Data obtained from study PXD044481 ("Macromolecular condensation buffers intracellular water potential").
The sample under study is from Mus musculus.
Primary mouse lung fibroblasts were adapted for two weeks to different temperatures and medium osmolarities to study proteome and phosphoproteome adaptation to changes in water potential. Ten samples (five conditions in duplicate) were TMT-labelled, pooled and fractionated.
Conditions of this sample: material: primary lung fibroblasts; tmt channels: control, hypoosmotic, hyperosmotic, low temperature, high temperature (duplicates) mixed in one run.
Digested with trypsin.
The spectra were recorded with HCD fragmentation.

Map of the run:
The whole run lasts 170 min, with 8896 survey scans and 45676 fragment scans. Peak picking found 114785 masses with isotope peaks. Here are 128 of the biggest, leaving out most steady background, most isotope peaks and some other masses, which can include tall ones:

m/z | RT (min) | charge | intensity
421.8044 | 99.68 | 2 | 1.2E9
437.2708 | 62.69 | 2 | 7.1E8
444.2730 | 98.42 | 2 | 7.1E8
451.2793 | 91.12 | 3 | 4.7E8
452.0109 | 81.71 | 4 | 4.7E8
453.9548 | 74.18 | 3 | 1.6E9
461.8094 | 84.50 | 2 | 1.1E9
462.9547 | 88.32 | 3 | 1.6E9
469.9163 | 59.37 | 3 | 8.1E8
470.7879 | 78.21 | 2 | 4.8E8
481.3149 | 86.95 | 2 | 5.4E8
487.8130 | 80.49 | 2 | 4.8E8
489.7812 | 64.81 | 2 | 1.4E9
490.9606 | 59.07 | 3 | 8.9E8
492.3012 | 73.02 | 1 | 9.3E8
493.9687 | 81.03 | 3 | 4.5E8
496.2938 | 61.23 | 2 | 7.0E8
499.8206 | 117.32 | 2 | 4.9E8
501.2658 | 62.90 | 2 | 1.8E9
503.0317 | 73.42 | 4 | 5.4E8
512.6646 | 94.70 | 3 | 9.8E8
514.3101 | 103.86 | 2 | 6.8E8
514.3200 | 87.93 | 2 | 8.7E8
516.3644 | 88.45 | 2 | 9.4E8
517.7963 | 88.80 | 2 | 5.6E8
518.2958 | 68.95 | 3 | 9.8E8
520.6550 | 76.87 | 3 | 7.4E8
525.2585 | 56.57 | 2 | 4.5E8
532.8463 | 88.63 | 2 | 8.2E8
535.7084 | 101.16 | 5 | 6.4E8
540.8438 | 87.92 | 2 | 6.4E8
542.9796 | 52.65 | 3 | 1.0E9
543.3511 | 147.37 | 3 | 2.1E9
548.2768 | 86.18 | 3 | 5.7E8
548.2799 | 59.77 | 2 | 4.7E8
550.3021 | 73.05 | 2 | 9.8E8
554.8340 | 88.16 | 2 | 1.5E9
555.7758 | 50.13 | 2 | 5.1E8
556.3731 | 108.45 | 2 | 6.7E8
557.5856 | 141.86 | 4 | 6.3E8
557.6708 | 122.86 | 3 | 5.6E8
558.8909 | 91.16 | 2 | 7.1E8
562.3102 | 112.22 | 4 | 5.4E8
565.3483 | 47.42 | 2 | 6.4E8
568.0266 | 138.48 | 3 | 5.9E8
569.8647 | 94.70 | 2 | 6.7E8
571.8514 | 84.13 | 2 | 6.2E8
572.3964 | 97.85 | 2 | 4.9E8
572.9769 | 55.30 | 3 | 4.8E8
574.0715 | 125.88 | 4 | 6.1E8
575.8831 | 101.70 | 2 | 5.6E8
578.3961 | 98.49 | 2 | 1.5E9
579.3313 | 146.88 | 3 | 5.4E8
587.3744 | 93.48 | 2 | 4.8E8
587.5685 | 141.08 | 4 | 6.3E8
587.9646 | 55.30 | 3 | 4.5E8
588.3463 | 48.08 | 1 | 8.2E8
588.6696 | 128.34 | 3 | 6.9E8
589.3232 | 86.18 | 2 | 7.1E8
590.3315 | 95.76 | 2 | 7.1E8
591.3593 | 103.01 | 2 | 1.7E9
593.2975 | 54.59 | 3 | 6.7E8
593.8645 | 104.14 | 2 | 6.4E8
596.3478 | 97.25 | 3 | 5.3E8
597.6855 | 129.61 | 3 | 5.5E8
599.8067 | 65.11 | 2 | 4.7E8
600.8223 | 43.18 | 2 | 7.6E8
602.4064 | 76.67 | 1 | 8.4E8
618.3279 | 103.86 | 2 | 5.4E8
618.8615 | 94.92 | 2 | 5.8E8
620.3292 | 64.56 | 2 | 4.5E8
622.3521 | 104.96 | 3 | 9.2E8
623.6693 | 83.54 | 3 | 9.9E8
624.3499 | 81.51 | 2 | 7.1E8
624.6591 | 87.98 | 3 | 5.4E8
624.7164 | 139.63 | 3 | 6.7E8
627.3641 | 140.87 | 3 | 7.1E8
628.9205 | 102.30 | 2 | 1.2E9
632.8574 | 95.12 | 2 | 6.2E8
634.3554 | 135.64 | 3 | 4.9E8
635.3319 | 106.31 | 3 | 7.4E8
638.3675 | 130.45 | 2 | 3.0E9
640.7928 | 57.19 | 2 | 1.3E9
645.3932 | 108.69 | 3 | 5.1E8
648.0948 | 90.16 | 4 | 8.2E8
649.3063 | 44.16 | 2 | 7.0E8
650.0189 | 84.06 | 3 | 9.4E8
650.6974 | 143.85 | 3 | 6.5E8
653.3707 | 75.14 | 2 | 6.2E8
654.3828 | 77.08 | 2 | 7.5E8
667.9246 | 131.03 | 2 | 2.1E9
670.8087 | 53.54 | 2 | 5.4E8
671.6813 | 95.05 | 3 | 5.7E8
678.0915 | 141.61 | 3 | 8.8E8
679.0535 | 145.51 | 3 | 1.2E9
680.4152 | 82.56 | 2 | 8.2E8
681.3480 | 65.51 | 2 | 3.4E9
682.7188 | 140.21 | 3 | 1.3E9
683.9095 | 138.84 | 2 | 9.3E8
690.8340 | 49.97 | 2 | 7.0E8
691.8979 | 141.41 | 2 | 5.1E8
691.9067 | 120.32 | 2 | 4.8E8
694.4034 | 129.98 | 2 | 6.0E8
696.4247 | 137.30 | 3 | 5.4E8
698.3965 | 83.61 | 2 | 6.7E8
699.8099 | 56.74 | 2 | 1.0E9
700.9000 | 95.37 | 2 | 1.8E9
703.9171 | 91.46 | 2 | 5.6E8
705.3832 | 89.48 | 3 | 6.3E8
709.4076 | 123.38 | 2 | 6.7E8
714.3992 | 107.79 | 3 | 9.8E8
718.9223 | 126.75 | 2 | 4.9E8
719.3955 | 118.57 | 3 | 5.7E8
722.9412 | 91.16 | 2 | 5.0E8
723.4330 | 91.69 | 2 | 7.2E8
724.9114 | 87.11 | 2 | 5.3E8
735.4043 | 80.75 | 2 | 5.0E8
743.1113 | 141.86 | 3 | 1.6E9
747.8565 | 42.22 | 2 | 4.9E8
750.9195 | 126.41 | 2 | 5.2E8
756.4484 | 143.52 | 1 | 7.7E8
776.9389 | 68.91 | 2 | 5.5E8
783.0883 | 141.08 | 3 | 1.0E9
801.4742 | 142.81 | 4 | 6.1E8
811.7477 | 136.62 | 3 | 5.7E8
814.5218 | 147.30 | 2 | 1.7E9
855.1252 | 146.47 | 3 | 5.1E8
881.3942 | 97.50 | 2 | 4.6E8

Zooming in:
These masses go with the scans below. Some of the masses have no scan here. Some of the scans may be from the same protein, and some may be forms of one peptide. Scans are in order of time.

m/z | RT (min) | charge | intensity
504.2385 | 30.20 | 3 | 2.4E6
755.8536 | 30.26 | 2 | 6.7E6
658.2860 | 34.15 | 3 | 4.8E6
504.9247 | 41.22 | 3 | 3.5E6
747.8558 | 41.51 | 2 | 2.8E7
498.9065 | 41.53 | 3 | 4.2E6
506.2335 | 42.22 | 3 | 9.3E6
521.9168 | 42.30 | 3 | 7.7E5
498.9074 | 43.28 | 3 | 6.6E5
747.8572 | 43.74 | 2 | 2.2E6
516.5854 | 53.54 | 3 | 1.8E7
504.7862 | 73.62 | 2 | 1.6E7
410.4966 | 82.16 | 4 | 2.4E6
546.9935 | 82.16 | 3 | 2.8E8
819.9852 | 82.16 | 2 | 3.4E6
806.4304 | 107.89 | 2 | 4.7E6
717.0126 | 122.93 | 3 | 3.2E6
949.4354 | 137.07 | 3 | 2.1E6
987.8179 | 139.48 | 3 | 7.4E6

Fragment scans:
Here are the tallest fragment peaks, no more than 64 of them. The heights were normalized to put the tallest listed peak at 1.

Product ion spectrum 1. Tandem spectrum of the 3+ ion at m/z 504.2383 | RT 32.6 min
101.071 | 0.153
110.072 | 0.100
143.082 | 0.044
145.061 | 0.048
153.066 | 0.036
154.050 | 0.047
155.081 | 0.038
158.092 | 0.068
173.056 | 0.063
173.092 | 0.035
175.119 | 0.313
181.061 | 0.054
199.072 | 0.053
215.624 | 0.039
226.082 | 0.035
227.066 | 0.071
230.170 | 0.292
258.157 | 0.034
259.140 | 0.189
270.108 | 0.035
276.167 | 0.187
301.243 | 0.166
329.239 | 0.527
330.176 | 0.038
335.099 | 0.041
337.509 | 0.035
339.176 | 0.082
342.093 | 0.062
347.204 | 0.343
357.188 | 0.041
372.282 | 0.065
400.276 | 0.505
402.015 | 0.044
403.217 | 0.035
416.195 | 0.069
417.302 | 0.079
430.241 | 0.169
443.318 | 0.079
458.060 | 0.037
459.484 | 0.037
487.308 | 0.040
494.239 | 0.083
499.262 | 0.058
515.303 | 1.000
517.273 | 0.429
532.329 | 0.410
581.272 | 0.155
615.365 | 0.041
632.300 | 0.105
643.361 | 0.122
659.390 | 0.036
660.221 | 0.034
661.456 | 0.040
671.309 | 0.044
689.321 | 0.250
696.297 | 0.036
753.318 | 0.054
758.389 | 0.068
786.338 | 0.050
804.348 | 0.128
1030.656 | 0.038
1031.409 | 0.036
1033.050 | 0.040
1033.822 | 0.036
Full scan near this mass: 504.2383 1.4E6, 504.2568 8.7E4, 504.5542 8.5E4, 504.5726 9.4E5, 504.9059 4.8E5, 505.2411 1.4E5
Proposed peptide: (+229.16)-VADQDGDSM(+15.99)ATR
Match confidence: confident, 99%
Source protein: Reticulocalbin-3 (Rcn3, Q8BH97)
Annotated peaks: 101.071 is immonium Q, 145.061 is int(DG-28), 155.081 is int(AT-18), 158.092 is y(1)-17, 173.056 is int(DG), 173.092 is int(AT), 175.119 is y(1), 230.170 is intact tag, 258.157 is y(2)-18, 259.140 is y(2)-17, 276.167 is y(2), 301.243 is a(1), 329.239 is b(1), 330.176 is y(3)-17, 347.204 is y(3), 372.282 is a(2), 400.276 is b(2), 430.241 is y(4)-64, 487.308 is a(3), 494.239 is y(4), 515.303 is b(3), 517.273 is y(5)-64, 581.272 is y(5), 615.365 is a(4), 632.300 is y(6)-64, 643.361 is b(4), 689.321 is y(7)-64, 696.297 is y(6), 753.318 is y(7), 758.389 is b(5), 804.348 is y(8)-64

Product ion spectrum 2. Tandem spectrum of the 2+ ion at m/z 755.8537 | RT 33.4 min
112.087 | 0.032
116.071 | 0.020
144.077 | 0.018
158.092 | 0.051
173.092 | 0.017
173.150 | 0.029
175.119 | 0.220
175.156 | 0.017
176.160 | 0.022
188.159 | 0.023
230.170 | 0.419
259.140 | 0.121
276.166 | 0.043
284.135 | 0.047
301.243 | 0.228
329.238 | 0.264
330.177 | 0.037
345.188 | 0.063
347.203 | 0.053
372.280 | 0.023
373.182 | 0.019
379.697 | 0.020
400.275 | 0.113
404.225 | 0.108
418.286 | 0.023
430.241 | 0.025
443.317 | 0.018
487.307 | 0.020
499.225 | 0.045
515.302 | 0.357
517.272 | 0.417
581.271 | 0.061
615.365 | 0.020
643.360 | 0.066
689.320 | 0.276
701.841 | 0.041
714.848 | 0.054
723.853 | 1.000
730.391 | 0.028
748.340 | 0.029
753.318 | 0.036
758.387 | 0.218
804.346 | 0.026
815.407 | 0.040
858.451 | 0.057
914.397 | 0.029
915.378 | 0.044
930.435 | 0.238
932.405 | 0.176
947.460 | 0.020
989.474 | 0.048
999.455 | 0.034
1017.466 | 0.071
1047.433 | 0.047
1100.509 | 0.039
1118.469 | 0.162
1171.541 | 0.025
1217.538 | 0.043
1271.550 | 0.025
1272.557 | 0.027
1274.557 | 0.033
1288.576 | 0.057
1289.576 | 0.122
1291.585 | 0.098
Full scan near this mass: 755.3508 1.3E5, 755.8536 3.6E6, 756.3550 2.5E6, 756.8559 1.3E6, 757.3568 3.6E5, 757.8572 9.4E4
Same neutral mass as scan 1, in a different charge state. Shared peaks include scan 1's b(3), b(4), b(5), y(1), y(2), y(3), y(5) and y(7).
Proposed peptide: (+229.16)-VADQDGDSM(+15.99)ATR
Match confidence: confident, 99%
Source protein: Reticulocalbin-3 (Rcn3, Q8BH97)
Annotated peaks: 112.087 is immonium R-17, 158.092 is y(1)-17, 175.119 is y(1), 230.170 is intact tag, 259.140 is y(2)-17, 276.166 is y(2), 301.243 is a(1), 329.238 is b(1), 330.177 is y(3)-17, 347.203 is y(3), 372.280 is a(2), 400.275 is b(2), 430.241 is y(4)-64, 487.307 is a(3), 515.302 is b(3), 517.272 is y(5)-64, 581.271 is y(5), 615.365 is a(4), 643.360 is b(4), 689.320 is y(7)-64, 723.853 is parent-64^2, 730.391 is a(5), 753.318 is y(7), 758.387 is b(5), 804.346 is y(8)-64, 815.407 is b(6), 930.435 is b(7), 932.405 is y(9)-64, 989.474 is a(8), 999.455 is b(8)-18, 1017.466 is b(8), 1047.433 is y(10)-64, 1100.509 is b(9)-64, 1118.469 is y(11)-64, 1171.541 is b(10)-64, 1217.538 is b(10)-18

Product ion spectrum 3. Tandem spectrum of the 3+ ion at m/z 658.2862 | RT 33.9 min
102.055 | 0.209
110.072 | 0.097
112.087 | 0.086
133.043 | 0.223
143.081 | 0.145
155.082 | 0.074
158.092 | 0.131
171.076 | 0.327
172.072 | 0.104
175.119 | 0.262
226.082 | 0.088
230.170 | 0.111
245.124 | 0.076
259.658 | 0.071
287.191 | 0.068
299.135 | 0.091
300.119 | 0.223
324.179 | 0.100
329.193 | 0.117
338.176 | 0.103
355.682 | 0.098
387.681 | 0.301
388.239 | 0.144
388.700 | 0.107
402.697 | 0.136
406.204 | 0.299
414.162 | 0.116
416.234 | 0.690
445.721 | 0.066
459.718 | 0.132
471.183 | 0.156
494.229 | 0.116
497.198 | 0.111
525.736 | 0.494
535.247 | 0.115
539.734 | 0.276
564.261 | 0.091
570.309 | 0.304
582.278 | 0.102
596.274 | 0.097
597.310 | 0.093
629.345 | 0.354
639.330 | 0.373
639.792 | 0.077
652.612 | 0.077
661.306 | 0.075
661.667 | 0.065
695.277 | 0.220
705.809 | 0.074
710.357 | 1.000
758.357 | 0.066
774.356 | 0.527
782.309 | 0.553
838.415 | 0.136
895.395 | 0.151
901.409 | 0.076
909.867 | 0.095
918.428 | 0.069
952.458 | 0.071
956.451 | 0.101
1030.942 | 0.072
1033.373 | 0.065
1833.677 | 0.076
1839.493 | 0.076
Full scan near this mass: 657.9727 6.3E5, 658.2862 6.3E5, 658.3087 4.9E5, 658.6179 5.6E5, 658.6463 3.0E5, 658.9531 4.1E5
Proposed peptide: (+229.16)-RC(+57.02)EENC(+57.02)LSC(+57.02)EGSSR
Match confidence: confident, 99%
Source protein: Proprotein convertase subtilisin/kexin type 6 (Pcsk6, F6XJP7)
Annotated peaks: 102.055 is immonium E, 112.087 is immonium R-17, 133.043 is immonium C(cam), 158.092 is y(1)-17, 175.119 is y(1), 230.170 is intact tag, 245.124 is y(2)-17, 338.176 is b(3)^2, 402.697 is b(4)^2, 406.204 is y(4), 459.718 is b(5)^2, 535.247 is y(5), 539.734 is b(6)^2, 596.274 is b(7)^2, 639.792 is b(8)^2, 652.612 is parent-17^3, 695.277 is y(6), 782.309 is y(7), 895.395 is y(8), 901.409 is b(5)-17, 918.428 is b(5)

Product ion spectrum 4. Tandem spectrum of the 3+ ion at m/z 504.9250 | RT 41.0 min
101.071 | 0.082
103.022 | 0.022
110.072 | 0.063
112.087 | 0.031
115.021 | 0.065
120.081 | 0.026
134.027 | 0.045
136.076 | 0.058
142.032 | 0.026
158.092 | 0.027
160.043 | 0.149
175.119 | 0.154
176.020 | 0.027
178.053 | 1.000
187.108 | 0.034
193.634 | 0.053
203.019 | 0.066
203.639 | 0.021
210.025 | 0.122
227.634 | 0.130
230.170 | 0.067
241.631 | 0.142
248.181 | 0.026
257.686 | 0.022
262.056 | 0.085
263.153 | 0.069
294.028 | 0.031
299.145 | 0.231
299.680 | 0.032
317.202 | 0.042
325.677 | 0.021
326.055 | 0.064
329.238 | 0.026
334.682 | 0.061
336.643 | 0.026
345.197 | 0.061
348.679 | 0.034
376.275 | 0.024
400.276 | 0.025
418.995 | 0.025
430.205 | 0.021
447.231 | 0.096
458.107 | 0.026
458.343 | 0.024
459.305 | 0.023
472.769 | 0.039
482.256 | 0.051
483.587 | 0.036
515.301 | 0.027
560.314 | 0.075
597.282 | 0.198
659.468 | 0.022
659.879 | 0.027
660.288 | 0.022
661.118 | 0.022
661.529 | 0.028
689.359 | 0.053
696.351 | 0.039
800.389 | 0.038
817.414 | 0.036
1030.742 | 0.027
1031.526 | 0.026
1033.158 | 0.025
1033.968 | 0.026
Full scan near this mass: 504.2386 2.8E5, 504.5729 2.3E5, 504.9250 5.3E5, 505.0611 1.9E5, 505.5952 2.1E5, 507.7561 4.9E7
Proposed peptide: (+229.16)-DHDVQELGSQR
Match confidence: confident, 99%
Source protein: Ribonuclease P protein subunit p29 (Pop4, Q9CR08)
Annotated peaks: 101.071 is immonium Q, 110.072 is immonium H, 112.087 is immonium R-17, 158.092 is y(1)-17, 175.119 is y(1), 230.170 is intact tag, 241.631 is b(2)^2, 299.145 is b(3)^2, 317.202 is a(1), 345.197 is b(1), 348.679 is b(4)^2, 430.205 is y(4)-17, 447.231 is y(4), 482.256 is b(2), 560.314 is y(5), 597.282 is b(3), 689.359 is y(6), 696.351 is b(4), 800.389 is y(7)-17, 817.414 is y(7)

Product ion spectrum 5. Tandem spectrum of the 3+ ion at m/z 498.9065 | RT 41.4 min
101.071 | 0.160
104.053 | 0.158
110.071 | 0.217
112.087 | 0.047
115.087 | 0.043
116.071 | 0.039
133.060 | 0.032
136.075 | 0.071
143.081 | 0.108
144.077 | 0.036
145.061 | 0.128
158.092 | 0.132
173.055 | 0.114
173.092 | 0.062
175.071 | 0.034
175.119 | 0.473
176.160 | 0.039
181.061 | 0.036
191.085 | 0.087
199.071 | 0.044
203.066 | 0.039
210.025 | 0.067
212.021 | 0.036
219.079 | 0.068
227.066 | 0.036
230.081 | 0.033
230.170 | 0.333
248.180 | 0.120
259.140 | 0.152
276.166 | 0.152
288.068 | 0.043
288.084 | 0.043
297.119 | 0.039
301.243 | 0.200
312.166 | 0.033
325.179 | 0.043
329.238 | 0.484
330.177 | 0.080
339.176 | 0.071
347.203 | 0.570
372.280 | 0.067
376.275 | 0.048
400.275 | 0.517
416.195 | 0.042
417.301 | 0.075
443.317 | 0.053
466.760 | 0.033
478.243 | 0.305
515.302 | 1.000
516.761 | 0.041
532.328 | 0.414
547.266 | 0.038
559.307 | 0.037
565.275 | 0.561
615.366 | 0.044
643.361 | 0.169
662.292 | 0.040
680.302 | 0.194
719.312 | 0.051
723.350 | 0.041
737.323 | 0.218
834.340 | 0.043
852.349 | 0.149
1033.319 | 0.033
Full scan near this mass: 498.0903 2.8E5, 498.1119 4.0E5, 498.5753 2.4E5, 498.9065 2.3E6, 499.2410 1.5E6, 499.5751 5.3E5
Relative to scan 2, the neutral mass is about 16.00 Da lighter. Recurring here: that scan's b(1), b(2), b(3), b(4), y(1), y(2) and y(3). Moved by the same mass: scan 2's y(5) to 565.275, y(7) to 737.323.
Proposed peptide: (+229.16)-VADQDGDSMATR
Match confidence: confident, 99%
Source protein: Reticulocalbin-3 (Rcn3, Q8BH97)
Annotated peaks: 101.071 is immonium Q, 104.053 is immonium M, 112.087 is immonium R-17, 145.061 is int(DG-28), 158.092 is y(1)-17, 173.055 is int(DG), 173.092 is int(AT), 175.071 is int(DS-28), 175.119 is y(1), 191.085 is int(SM-28), 203.066 is int(DS), 219.079 is int(SM), 230.170 is intact tag, 259.140 is y(2)-17, 276.166 is y(2), 288.084 is int(DGD), 301.243 is a(1), 329.238 is b(1), 330.177 is y(3)-17, 347.203 is y(3), 372.280 is a(2), 400.275 is b(2), 478.243 is y(4), 515.302 is b(3), 547.266 is y(5)-18, 565.275 is y(5), 615.366 is a(4), 643.361 is b(4), 662.292 is y(6)-18, 680.302 is y(6), 719.312 is y(7)-18, 737.323 is y(7), 834.340 is y(8)-18, 852.349 is y(8)

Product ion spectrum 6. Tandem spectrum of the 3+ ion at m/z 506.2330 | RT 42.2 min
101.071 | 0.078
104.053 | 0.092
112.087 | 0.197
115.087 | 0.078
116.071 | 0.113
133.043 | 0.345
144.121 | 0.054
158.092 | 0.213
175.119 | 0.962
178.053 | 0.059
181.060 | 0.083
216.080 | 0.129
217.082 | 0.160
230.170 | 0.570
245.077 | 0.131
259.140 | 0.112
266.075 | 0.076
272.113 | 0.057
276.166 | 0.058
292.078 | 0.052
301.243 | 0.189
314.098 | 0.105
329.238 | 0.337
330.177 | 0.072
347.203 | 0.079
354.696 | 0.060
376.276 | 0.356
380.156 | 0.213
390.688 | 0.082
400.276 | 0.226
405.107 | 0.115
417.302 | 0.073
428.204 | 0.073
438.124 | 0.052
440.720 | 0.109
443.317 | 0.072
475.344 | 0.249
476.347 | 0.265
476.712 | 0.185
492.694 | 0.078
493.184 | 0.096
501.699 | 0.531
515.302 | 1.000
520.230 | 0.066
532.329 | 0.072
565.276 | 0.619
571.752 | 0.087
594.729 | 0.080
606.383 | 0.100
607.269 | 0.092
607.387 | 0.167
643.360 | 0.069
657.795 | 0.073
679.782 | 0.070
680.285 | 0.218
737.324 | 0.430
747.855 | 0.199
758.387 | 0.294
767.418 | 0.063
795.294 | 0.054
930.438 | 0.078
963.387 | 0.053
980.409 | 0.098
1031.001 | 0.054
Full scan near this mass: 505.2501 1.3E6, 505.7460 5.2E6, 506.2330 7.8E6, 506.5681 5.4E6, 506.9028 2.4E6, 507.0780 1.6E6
Relative to scan 5, this peptide measures about 21.98 Da heavier. Recurring here: scan 5's b(1), b(2), b(3), b(4), y(1), y(2), y(3) and y(5).
Proposed peptide: (+229.16)-VADQDGDSMATR with a sodium ion in place of a proton (+21.982 Da) (unlocalised)
Match confidence: probable, 90%
Source protein: Reticulocalbin-3 (Rcn3, Q8BH97)
Annotated peaks: 101.071 is immonium Q, 104.053 is immonium M, 112.087 is immonium R-17, 158.092 is y(1)-17, 175.119 is y(1), 230.170 is intact tag, 259.140 is y(2)-17, 276.166 is y(2), 301.243 is a(1), 329.238 is b(1), 330.177 is y(3)-17, 347.203 is y(3), 380.156 is y(7)^2, 400.276 is b(2), 438.124 is int(QDGD(+21.98)), 492.694 is y(9)-18^2, 493.184 is y(9)-17^2, 501.699 is y(9)^2, 515.302 is b(3), 565.276 is y(5), 594.729 is y(11)^2, 643.360 is b(4), 758.387 is b(5)

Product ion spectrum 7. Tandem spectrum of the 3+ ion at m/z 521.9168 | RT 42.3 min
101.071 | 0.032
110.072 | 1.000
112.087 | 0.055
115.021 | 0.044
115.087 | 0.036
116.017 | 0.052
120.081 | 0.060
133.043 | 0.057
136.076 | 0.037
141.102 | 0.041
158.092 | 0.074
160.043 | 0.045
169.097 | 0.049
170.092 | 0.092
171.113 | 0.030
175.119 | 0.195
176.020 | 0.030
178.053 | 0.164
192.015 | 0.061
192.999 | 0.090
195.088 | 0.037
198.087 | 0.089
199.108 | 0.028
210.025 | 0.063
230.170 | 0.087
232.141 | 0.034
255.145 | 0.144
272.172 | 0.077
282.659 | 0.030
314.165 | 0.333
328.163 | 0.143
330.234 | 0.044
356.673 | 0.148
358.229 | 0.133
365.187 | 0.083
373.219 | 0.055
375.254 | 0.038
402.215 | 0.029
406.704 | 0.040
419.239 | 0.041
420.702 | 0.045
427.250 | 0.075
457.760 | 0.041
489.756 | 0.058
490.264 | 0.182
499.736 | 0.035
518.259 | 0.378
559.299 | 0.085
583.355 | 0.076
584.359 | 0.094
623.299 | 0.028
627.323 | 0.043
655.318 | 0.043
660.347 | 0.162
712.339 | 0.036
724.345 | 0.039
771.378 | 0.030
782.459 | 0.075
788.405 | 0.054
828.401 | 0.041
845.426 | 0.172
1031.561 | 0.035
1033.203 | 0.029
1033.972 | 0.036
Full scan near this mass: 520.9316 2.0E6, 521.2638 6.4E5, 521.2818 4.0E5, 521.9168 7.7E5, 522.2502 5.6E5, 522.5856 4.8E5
Proposed peptide: (+229.16)-GAC(+57.02)HGQTGM(+15.99)FPR
Match confidence: confident, 99%
Source protein: Growth factor receptor-bound protein 2 (Grb2, Q60631)
Annotated peaks: 101.071 is immonium Q, 110.072 is immonium H, 112.087 is immonium R-17, 120.081 is immonium F, 133.043 is immonium C(cam), 158.092 is y(1)-17, 175.119 is y(1), 195.088 is int(HG), 230.170 is intact tag, 255.145 is y(2)-17, 272.172 is y(2), 328.163 is b(4)^2, 330.234 is a(2), 356.673 is b(5)^2, 358.229 is b(2), 402.215 is y(3)-17, 419.239 is y(3), 420.702 is b(6)^2, 490.264 is a(3), 499.736 is b(8)^2, 518.259 is b(3), 559.299 is y(5)-64, 623.299 is y(5), 627.323 is a(4), 655.318 is b(4), 660.347 is y(6)-64, 712.339 is b(5), 724.345 is y(6), 788.405 is y(7)-64, 845.426 is y(8)-64

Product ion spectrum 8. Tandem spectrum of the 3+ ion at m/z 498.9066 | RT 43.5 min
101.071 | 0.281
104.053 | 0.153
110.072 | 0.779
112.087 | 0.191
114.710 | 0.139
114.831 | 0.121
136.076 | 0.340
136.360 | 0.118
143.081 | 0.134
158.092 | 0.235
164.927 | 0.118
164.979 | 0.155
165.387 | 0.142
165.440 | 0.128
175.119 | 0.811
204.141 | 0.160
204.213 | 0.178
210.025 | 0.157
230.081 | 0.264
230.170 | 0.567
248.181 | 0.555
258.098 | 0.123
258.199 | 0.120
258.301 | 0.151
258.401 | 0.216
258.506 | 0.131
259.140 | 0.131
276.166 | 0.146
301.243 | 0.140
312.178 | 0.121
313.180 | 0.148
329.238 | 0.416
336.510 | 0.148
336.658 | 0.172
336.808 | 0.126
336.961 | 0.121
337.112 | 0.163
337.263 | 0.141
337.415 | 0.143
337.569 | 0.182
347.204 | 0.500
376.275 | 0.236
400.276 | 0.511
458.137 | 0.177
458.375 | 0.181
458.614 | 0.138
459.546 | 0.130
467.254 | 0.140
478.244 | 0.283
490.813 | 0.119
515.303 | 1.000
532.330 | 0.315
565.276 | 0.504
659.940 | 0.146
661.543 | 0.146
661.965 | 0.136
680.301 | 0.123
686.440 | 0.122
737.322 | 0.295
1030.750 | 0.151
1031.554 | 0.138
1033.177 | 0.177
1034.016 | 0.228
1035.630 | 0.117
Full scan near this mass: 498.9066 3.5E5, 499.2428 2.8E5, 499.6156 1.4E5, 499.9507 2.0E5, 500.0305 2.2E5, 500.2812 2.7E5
Same precursor as scan 5, but 2 min later. The peaks in common include that scan's b(3), y(1), y(2), y(3), y(4), y(5), y(6) and y(7).
Proposed peptide: (+229.16)-VADQDGDSMATR
Match confidence: confident, 99%
Source protein: Reticulocalbin-3 (Rcn3, Q8BH97)
Annotated peaks: 101.071 is immonium Q, 104.053 is immonium M, 112.087 is immonium R-17, 158.092 is y(1)-17, 175.119 is y(1), 230.170 is intact tag, 259.140 is y(2)-17, 276.166 is y(2), 301.243 is a(1), 329.238 is b(1), 347.204 is y(3), 400.276 is b(2), 478.244 is y(4), 515.303 is b(3), 565.276 is y(5), 680.301 is y(6), 737.322 is y(7)

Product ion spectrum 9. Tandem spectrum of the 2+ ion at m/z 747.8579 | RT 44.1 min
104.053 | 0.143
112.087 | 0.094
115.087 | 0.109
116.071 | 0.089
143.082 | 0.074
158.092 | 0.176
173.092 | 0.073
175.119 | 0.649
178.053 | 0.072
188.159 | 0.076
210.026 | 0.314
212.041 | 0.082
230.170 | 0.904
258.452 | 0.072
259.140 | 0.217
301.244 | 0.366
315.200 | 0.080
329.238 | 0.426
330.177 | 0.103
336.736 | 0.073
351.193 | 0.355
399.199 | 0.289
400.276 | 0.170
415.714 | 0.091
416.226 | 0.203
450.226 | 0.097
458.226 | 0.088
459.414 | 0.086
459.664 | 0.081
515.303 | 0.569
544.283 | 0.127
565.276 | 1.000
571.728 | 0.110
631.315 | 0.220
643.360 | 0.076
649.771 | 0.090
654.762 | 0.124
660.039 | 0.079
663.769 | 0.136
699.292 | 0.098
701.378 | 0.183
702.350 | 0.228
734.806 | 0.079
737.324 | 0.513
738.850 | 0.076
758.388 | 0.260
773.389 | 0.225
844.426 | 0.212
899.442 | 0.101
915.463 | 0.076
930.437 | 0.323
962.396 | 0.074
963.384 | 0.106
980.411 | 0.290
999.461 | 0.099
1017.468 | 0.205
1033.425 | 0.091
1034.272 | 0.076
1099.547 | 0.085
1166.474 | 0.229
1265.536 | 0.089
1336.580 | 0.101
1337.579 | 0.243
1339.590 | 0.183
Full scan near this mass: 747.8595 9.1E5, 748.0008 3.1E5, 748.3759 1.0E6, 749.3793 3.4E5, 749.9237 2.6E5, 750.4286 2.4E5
Same neutral mass as scan 8, at another charge. Shared peaks include scan 8's b(1), b(2), b(3), y(1), y(5) and y(7).
Proposed peptide: (+229.16)-VADQDGDSMATR
Match confidence: confident, 99%
Source protein: Reticulocalbin-3 (Rcn3, Q8BH97)
Annotated peaks: 104.053 is immonium M, 112.087 is immonium R-17, 158.092 is y(1)-17, 173.092 is int(AT), 175.119 is y(1), 230.170 is intact tag, 259.140 is y(2)-17, 301.244 is a(1), 329.238 is b(1), 330.177 is y(3)-17, 400.276 is b(2), 515.303 is b(3), 565.276 is y(5), 643.360 is b(4), 737.324 is y(7), 738.850 is parent-18^2, 758.388 is b(5), 930.437 is b(7), 962.396 is y(9)-18, 963.384 is y(9)-17, 980.411 is y(9), 999.461 is b(8)-18, 1017.468 is b(8), 1166.474 is y(11)

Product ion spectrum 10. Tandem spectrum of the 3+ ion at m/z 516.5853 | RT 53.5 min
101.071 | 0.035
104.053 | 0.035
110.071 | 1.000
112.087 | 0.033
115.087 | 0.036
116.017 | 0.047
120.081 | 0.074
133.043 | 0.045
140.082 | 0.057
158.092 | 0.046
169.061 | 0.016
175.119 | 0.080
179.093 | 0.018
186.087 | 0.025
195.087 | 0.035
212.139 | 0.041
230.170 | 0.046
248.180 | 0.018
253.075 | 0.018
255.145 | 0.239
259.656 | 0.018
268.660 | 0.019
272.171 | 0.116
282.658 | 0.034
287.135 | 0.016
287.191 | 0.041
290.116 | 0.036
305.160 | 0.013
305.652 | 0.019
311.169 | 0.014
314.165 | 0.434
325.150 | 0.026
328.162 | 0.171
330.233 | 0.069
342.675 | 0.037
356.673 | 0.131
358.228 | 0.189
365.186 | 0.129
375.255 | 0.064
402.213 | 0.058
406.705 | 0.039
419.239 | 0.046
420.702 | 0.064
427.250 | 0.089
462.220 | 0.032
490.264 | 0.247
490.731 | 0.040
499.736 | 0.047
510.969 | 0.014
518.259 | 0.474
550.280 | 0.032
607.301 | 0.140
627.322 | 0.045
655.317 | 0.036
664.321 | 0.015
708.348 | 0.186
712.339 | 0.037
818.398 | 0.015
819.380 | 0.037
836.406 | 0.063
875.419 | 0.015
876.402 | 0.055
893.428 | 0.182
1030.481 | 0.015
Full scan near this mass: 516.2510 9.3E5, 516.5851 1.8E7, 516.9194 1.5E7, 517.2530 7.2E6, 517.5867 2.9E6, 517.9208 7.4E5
Against scan 7, the neutral mass is about 15.99 Da lighter. Recurring here: that scan's b(4)^2, b(5), b(5)^2, b(6)^2, b(8)^2, y(1), y(2) and y(3). Shifted by that mass: scan 7's y(5) to 607.301, y(6) to 708.348.
Proposed peptide: (+229.16)-GAC(+57.02)HGQTGMFPR
Match confidence: confident, 99%
Source protein: Growth factor receptor-bound protein 2 (Grb2, Q60631)
Annotated peaks: 101.071 is immonium Q, 104.053 is immonium M, 110.071 is immonium H, 112.087 is immonium R-17, 120.081 is immonium F, 133.043 is immonium C(cam), 158.092 is y(1)-17, 175.119 is y(1), 186.087 is int(GQ), 195.087 is int(HG), 230.170 is intact tag, 255.145 is y(2)-17, 272.171 is y(2), 287.135 is int(GQT), 287.191 is b(1), 290.116 is int(TGM), 328.162 is b(4)^2, 330.233 is a(2), 356.673 is b(5)^2, 358.228 is b(2), 402.213 is y(3)-17, 419.239 is y(3), 420.702 is b(6)^2, 462.220 is b(7)-18^2, 490.264 is a(3), 490.731 is b(8)-18^2, 499.736 is b(8)^2, 518.259 is b(3), 550.280 is y(4), 607.301 is y(5), 627.322 is a(4), 655.317 is b(4), 708.348 is y(6), 712.339 is b(5), 818.398 is y(7)-18, 819.380 is y(7)-17, 836.406 is y(7), 875.419 is y(8)-18, 876.402 is y(8)-17, 893.428 is y(8), 1030.481 is y(9)

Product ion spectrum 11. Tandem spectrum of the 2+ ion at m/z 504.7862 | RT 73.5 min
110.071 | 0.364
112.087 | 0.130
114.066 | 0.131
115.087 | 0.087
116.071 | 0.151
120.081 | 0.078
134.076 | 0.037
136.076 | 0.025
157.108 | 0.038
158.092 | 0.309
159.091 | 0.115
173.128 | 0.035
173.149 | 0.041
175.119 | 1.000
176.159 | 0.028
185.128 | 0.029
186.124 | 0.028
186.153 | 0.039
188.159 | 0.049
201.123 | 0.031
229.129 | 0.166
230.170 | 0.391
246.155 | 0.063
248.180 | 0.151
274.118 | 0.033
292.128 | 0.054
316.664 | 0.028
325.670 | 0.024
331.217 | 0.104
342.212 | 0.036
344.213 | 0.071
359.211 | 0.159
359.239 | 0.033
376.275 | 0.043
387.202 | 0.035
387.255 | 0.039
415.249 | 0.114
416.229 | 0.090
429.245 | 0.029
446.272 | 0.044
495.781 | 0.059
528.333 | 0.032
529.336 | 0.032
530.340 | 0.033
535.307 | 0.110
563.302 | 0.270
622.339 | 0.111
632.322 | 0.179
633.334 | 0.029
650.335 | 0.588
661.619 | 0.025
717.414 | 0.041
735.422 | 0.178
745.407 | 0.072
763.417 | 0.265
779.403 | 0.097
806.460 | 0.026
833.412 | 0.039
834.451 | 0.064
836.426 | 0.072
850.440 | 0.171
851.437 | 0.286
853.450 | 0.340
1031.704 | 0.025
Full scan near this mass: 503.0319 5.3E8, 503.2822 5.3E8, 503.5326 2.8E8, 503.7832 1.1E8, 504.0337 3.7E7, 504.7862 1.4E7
Proposed peptide: (+229.16)-EGFSLAR
Match confidence: confident, 99%
Source protein: Proprotein convertase subtilisin/kexin type 6 (Pcsk6, F6XJP7)
Annotated peaks: 112.087 is immonium R-17, 120.081 is immonium F, 157.108 is y(1)-18, 158.092 is y(1)-17, 173.128 is int(SL-28), 175.119 is y(1), 185.128 is int(LA), 201.123 is int(SL), 229.129 is y(2)-17, 230.170 is intact tag, 246.155 is y(2), 274.118 is int(GFS-18), 292.128 is int(GFS), 331.217 is a(1), 342.212 is y(3)-17, 359.211 is b(1), 359.239 is y(3), 416.229 is b(2), 429.245 is y(4)-17, 446.272 is y(4), 495.781 is parent-18^2, 535.307 is a(3), 563.302 is b(3), 622.339 is a(4), 632.322 is b(4)-18, 633.334 is y(6)-17, 650.335 is b(4), 735.422 is a(5), 745.407 is b(5)-18, 763.417 is b(5), 806.460 is a(6), 834.451 is b(6)

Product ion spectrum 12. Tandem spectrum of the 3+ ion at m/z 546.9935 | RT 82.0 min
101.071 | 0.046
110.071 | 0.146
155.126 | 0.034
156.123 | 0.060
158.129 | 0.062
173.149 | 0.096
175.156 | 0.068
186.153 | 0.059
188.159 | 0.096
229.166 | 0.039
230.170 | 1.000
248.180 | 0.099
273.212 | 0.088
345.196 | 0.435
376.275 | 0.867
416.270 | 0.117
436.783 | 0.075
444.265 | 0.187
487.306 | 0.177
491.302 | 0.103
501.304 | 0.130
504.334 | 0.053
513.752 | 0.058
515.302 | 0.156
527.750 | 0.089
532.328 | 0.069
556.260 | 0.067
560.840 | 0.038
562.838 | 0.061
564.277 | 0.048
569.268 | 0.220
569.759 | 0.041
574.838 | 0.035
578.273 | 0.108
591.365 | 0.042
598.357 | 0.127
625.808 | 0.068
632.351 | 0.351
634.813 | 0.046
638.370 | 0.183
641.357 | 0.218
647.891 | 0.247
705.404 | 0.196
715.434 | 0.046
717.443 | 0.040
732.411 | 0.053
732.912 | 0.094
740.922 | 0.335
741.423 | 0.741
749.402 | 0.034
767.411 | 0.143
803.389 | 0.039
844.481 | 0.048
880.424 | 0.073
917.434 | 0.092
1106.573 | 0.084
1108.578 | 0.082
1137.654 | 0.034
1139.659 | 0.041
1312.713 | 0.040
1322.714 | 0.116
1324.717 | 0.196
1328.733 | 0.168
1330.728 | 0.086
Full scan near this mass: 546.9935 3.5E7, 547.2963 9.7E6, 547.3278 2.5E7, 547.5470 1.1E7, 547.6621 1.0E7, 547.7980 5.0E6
Proposed peptide: (+229.16)-DVAK(+229.16)EFDK(+229.16)
Match confidence: confident, 99%
Source protein: Reticulocalbin-3 (Rcn3, Q8BH97)
Annotated peaks: 230.170 is intact tag, 345.196 is b(1), 376.275 is y(1), 416.270 is a(2), 436.783 is b(4)^2, 444.265 is b(2), 487.306 is a(3), 491.302 is y(2), 501.304 is b(5)^2, 515.302 is b(3), 562.838 is y(5)^2, 574.838 is b(6)^2, 598.357 is y(6)^2, 632.351 is b(7)^2, 638.370 is y(3), 647.891 is y(7)^2, 749.402 is y(4)-18, 767.411 is y(4)

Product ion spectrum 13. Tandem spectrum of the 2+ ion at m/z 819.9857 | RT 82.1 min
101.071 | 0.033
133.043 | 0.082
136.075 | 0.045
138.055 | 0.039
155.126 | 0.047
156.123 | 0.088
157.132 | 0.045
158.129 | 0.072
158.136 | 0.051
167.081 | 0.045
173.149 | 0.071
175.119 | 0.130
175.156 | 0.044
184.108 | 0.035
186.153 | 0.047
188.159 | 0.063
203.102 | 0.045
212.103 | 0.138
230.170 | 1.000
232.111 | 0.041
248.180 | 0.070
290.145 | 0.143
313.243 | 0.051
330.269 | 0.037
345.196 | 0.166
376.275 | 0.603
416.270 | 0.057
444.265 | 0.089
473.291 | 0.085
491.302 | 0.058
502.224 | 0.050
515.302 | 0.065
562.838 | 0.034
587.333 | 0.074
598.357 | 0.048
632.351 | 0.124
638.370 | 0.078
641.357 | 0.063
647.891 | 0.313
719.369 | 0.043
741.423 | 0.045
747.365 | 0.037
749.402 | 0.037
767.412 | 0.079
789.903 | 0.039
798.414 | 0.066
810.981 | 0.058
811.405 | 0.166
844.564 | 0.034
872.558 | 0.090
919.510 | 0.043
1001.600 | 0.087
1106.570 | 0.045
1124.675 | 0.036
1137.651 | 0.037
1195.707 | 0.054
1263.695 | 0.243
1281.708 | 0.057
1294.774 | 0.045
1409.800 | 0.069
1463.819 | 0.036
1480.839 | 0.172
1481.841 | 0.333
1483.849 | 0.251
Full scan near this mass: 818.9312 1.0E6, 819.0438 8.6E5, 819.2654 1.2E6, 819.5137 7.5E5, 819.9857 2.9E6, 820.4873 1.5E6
The same neutral mass as scan 12, in a different charge state and at about the same time. The peaks in common include that scan's b(7)^2, y(1), y(2), y(3), y(4), y(5)^2, y(6)^2 and y(7)^2.
Proposed peptide: (+229.16)-DVAK(+229.16)EFDK(+229.16)
Match confidence: confident, 99%
Source protein: Reticulocalbin-3 (Rcn3, Q8BH97)
Annotated peaks: 230.170 is intact tag, 345.196 is b(1), 376.275 is y(1), 416.270 is a(2), 444.265 is b(2), 473.291 is y(2)-18, 491.302 is y(2), 515.302 is b(3), 562.838 is y(5)^2, 598.357 is y(6)^2, 632.351 is b(7)^2, 638.370 is y(3), 647.891 is y(7)^2, 749.402 is y(4)-18, 767.412 is y(4), 810.981 is parent-18^2, 844.564 is a(4), 872.558 is b(4), 1001.600 is b(5), 1124.675 is y(5), 1195.707 is y(6), 1263.695 is b(7), 1294.774 is y(7)

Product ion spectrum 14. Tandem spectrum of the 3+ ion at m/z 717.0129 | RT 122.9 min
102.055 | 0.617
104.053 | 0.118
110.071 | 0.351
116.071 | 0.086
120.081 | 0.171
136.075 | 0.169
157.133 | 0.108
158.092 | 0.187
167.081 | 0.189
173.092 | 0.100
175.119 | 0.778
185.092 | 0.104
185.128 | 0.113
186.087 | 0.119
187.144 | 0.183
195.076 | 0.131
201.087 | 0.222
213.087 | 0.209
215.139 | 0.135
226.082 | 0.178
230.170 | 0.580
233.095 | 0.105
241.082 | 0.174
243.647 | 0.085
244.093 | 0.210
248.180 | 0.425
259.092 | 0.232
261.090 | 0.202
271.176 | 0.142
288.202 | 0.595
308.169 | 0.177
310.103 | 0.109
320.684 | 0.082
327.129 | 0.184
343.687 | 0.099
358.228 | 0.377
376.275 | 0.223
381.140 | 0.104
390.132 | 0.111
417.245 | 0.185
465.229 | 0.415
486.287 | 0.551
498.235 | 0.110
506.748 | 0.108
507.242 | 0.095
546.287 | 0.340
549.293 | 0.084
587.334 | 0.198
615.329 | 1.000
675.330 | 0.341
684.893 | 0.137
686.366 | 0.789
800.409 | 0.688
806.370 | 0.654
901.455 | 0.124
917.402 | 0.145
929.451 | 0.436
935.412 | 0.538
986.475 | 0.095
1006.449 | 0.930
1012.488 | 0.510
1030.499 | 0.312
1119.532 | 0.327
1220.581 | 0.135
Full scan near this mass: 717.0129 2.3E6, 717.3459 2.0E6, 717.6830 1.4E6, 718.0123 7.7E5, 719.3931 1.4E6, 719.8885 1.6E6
Proposed peptide: (+229.16)-QQEANETLAEMEEELR
Match confidence: confident, 99%
Source protein: Vesicle transport through interaction with t-SNAREs homolog 1B (Vti1b, O88384)
Annotated peaks: 102.055 is immonium E, 104.053 is immonium M, 157.133 is int(LA-28), 158.092 is y(1)-17, 173.092 is int(EA-28), 175.119 is y(1), 185.128 is int(LA), 186.087 is int(AN), 187.144 is int(TL-28), 201.087 is int(EA), 215.139 is int(TL), 226.082 is int(NE-18), 230.170 is intact tag, 233.095 is int(EM-28), 241.082 is int(EE-18), 244.093 is int(NE), 259.092 is int(EE), 261.090 is int(EM), 271.176 is y(2)-17, 288.202 is y(2), 358.228 is b(1), 390.132 is int(EME), 417.245 is y(3), 486.287 is b(2), 546.287 is y(4), 587.334 is a(3), 615.329 is b(3), 675.330 is y(5), 686.366 is b(4), 800.409 is b(5), 806.370 is y(6), 901.455 is a(6), 917.402 is y(7)-18, 929.451 is b(6), 935.412 is y(7), 1006.449 is y(8), 1012.488 is b(7)-18, 1030.499 is b(7), 1119.532 is y(9), 1220.581 is y(10)

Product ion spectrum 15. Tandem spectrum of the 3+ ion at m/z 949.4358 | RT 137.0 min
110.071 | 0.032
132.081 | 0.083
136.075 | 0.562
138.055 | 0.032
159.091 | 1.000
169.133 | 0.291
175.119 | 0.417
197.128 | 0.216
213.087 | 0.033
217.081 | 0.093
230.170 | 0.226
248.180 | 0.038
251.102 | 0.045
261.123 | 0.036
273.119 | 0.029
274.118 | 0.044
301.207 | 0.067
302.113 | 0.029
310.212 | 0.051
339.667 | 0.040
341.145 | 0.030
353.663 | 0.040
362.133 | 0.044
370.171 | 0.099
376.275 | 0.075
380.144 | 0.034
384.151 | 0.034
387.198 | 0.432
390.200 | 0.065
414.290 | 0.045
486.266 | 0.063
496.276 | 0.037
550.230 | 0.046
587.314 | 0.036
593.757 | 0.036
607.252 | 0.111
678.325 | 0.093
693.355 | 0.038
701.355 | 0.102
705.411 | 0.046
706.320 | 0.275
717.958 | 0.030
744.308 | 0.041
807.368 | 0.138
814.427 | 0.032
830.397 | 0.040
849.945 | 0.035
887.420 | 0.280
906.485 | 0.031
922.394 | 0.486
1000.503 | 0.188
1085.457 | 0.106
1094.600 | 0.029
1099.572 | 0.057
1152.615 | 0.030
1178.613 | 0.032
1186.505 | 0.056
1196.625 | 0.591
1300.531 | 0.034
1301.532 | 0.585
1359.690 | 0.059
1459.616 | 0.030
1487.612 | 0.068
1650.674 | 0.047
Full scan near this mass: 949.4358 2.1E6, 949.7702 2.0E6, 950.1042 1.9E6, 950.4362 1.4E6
Proposed peptide: (+229.16)-C(+57.02)C(+57.02)GVTDYTDWYPVLGENTVPDR
Match confidence: confident, 99%
Source protein: Tetraspanin-9 (Tspan9, Q8BJU2)
Annotated peaks: 136.075 is immonium Y, 159.091 is immonium W, 169.133 is int(PV-28), 175.119 is y(1), 197.128 is int(PV), 213.087 is int(PD), 217.081 is int(TD), 230.170 is intact tag, 261.123 is int(YP), 273.119 is y(2)-17, 274.118 is int(DW-28), 302.113 is int(DW), 310.212 is int(PVL), 362.133 is int(TDY-18), 370.171 is y(3)-17, 380.144 is int(TDY), 387.198 is y(3), 390.200 is b(1), 486.266 is y(4), 496.276 is int(PVLGE), 550.230 is b(2), 587.314 is y(5), 607.252 is b(3), 678.325 is a(4), 701.355 is y(6), 706.320 is b(4), 807.368 is b(5), 830.397 is y(7), 887.420 is y(8), 922.394 is b(6), 1000.503 is y(9), 1085.457 is b(7), 1099.572 is y(10), 1178.613 is y(11)-18, 1186.505 is b(8), 1196.625 is y(11), 1301.532 is b(9), 1359.690 is y(12), 1459.616 is a(10), 1487.612 is b(10), 1650.674 is b(11)

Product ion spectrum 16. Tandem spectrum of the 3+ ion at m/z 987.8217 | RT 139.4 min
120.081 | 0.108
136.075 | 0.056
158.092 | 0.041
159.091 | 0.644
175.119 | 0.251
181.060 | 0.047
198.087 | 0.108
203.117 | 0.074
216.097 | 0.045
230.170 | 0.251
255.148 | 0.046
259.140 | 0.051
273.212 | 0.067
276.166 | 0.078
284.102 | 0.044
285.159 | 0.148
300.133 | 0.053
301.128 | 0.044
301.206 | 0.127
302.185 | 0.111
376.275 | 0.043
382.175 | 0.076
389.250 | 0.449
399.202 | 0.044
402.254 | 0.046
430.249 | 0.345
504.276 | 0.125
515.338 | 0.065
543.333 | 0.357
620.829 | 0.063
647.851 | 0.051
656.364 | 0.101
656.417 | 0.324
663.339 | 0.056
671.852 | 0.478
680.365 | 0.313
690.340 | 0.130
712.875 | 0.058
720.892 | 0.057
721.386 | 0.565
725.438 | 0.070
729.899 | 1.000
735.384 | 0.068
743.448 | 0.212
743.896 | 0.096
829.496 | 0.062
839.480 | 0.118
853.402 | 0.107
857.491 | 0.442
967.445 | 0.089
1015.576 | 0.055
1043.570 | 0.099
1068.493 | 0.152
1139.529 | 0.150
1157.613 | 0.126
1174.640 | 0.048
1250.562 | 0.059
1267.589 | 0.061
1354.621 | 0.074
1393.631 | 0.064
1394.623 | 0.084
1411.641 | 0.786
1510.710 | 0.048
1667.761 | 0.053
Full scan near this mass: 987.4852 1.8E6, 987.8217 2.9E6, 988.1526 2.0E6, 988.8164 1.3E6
Proposed peptide: (+229.16)-AEILSNWNM(+15.99)FVGSQATNYGEDLTR
Match confidence: probable, 90%
Source protein: Reticulocalbin-3 (Rcn3, Q8BH97)
Annotated peaks: 120.081 is immonium F, 136.075 is immonium Y, 158.092 is y(1)-17, 159.091 is immonium W, 175.119 is y(1), 198.087 is int(SQ-18), 216.097 is int(SQ), 230.170 is intact tag, 259.140 is y(2)-17, 273.212 is a(1), 276.166 is y(2), 301.128 is int(NW), 301.206 is b(1), 389.250 is y(3), 402.254 is a(2), 430.249 is b(2), 504.276 is y(4), 515.338 is a(3), 543.333 is b(3), 656.417 is b(4), 690.340 is y(6), 725.438 is b(5)-18, 743.448 is b(5), 829.496 is a(6), 839.480 is b(6)-18, 853.402 is y(7), 857.491 is b(6), 967.445 is y(8), 1015.576 is a(7), 1043.570 is b(7), 1068.493 is y(9), 1139.529 is y(10), 1157.613 is b(8), 1250.562 is y(11)-17, 1267.589 is y(11), 1354.621 is y(12), 1393.631 is y(13)-18, 1394.623 is y(13)-17, 1411.641 is y(13), 1510.710 is y(14)

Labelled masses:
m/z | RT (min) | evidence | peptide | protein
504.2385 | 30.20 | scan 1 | (+229.16)-VADQDGDSM(+15.99)ATR | Rcn3
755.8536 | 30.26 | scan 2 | (+229.16)-VADQDGDSM(+15.99)ATR | Rcn3
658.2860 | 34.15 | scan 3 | (+229.16)-RC(+57.02)EENC(+57.02)LSC(+57.02)EGSSR | Pcsk6
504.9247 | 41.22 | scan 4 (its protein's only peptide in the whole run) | (+229.16)-DHDVQELGSQR | Pop4 (rests on one peptide)
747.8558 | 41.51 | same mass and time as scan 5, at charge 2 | (+229.16)-VADQDGDSMATR | Rcn3
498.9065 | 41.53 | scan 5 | (+229.16)-VADQDGDSMATR | Rcn3
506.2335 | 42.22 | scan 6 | (+229.16)-VADQDGDSMATR and a sodium ion in place of a proton (+21.982 Da), position not fixed by the fragments | Rcn3
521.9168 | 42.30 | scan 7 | (+229.16)-GAC(+57.02)HGQTGM(+15.99)FPR | Grb2
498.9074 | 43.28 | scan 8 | (+229.16)-VADQDGDSMATR | Rcn3
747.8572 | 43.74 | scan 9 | (+229.16)-VADQDGDSMATR | Rcn3
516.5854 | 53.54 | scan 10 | (+229.16)-GAC(+57.02)HGQTGMFPR | Grb2
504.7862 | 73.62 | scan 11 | (+229.16)-EGFSLAR | Pcsk6
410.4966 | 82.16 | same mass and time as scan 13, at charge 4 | (+229.16)-DVAK(+229.16)EFDK(+229.16) | Rcn3
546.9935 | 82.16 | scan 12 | (+229.16)-DVAK(+229.16)EFDK(+229.16) | Rcn3
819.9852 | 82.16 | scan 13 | (+229.16)-DVAK(+229.16)EFDK(+229.16) | Rcn3
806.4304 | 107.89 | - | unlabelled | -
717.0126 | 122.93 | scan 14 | (+229.16)-QQEANETLAEMEEELR | Vti1b
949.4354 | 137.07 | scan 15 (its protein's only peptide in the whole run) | (+229.16)-C(+57.02)C(+57.02)GVTDYTDWYPVLGENTVPDR | Tspan9 (rests on one peptide)
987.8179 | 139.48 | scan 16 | (+229.16)-AEILSNWNM(+15.99)FVGSQATNYGEDLTR | Rcn3

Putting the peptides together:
- Scans 1, 2, 5, 6, 8, 9, 12, 13 and 16: 3 peptides of Reticulocalbin-3 (Rcn3, Q8BH97). These scans cover residues 63-70, 174-185 and 300-323 of its 328 residues.
- Scans 3 and 11: 2 peptides of Proprotein convertase subtilisin/kexin type 6 (Pcsk6, F6XJP7). These scans cover residues 809-815 and 890-903 of its 959 residues.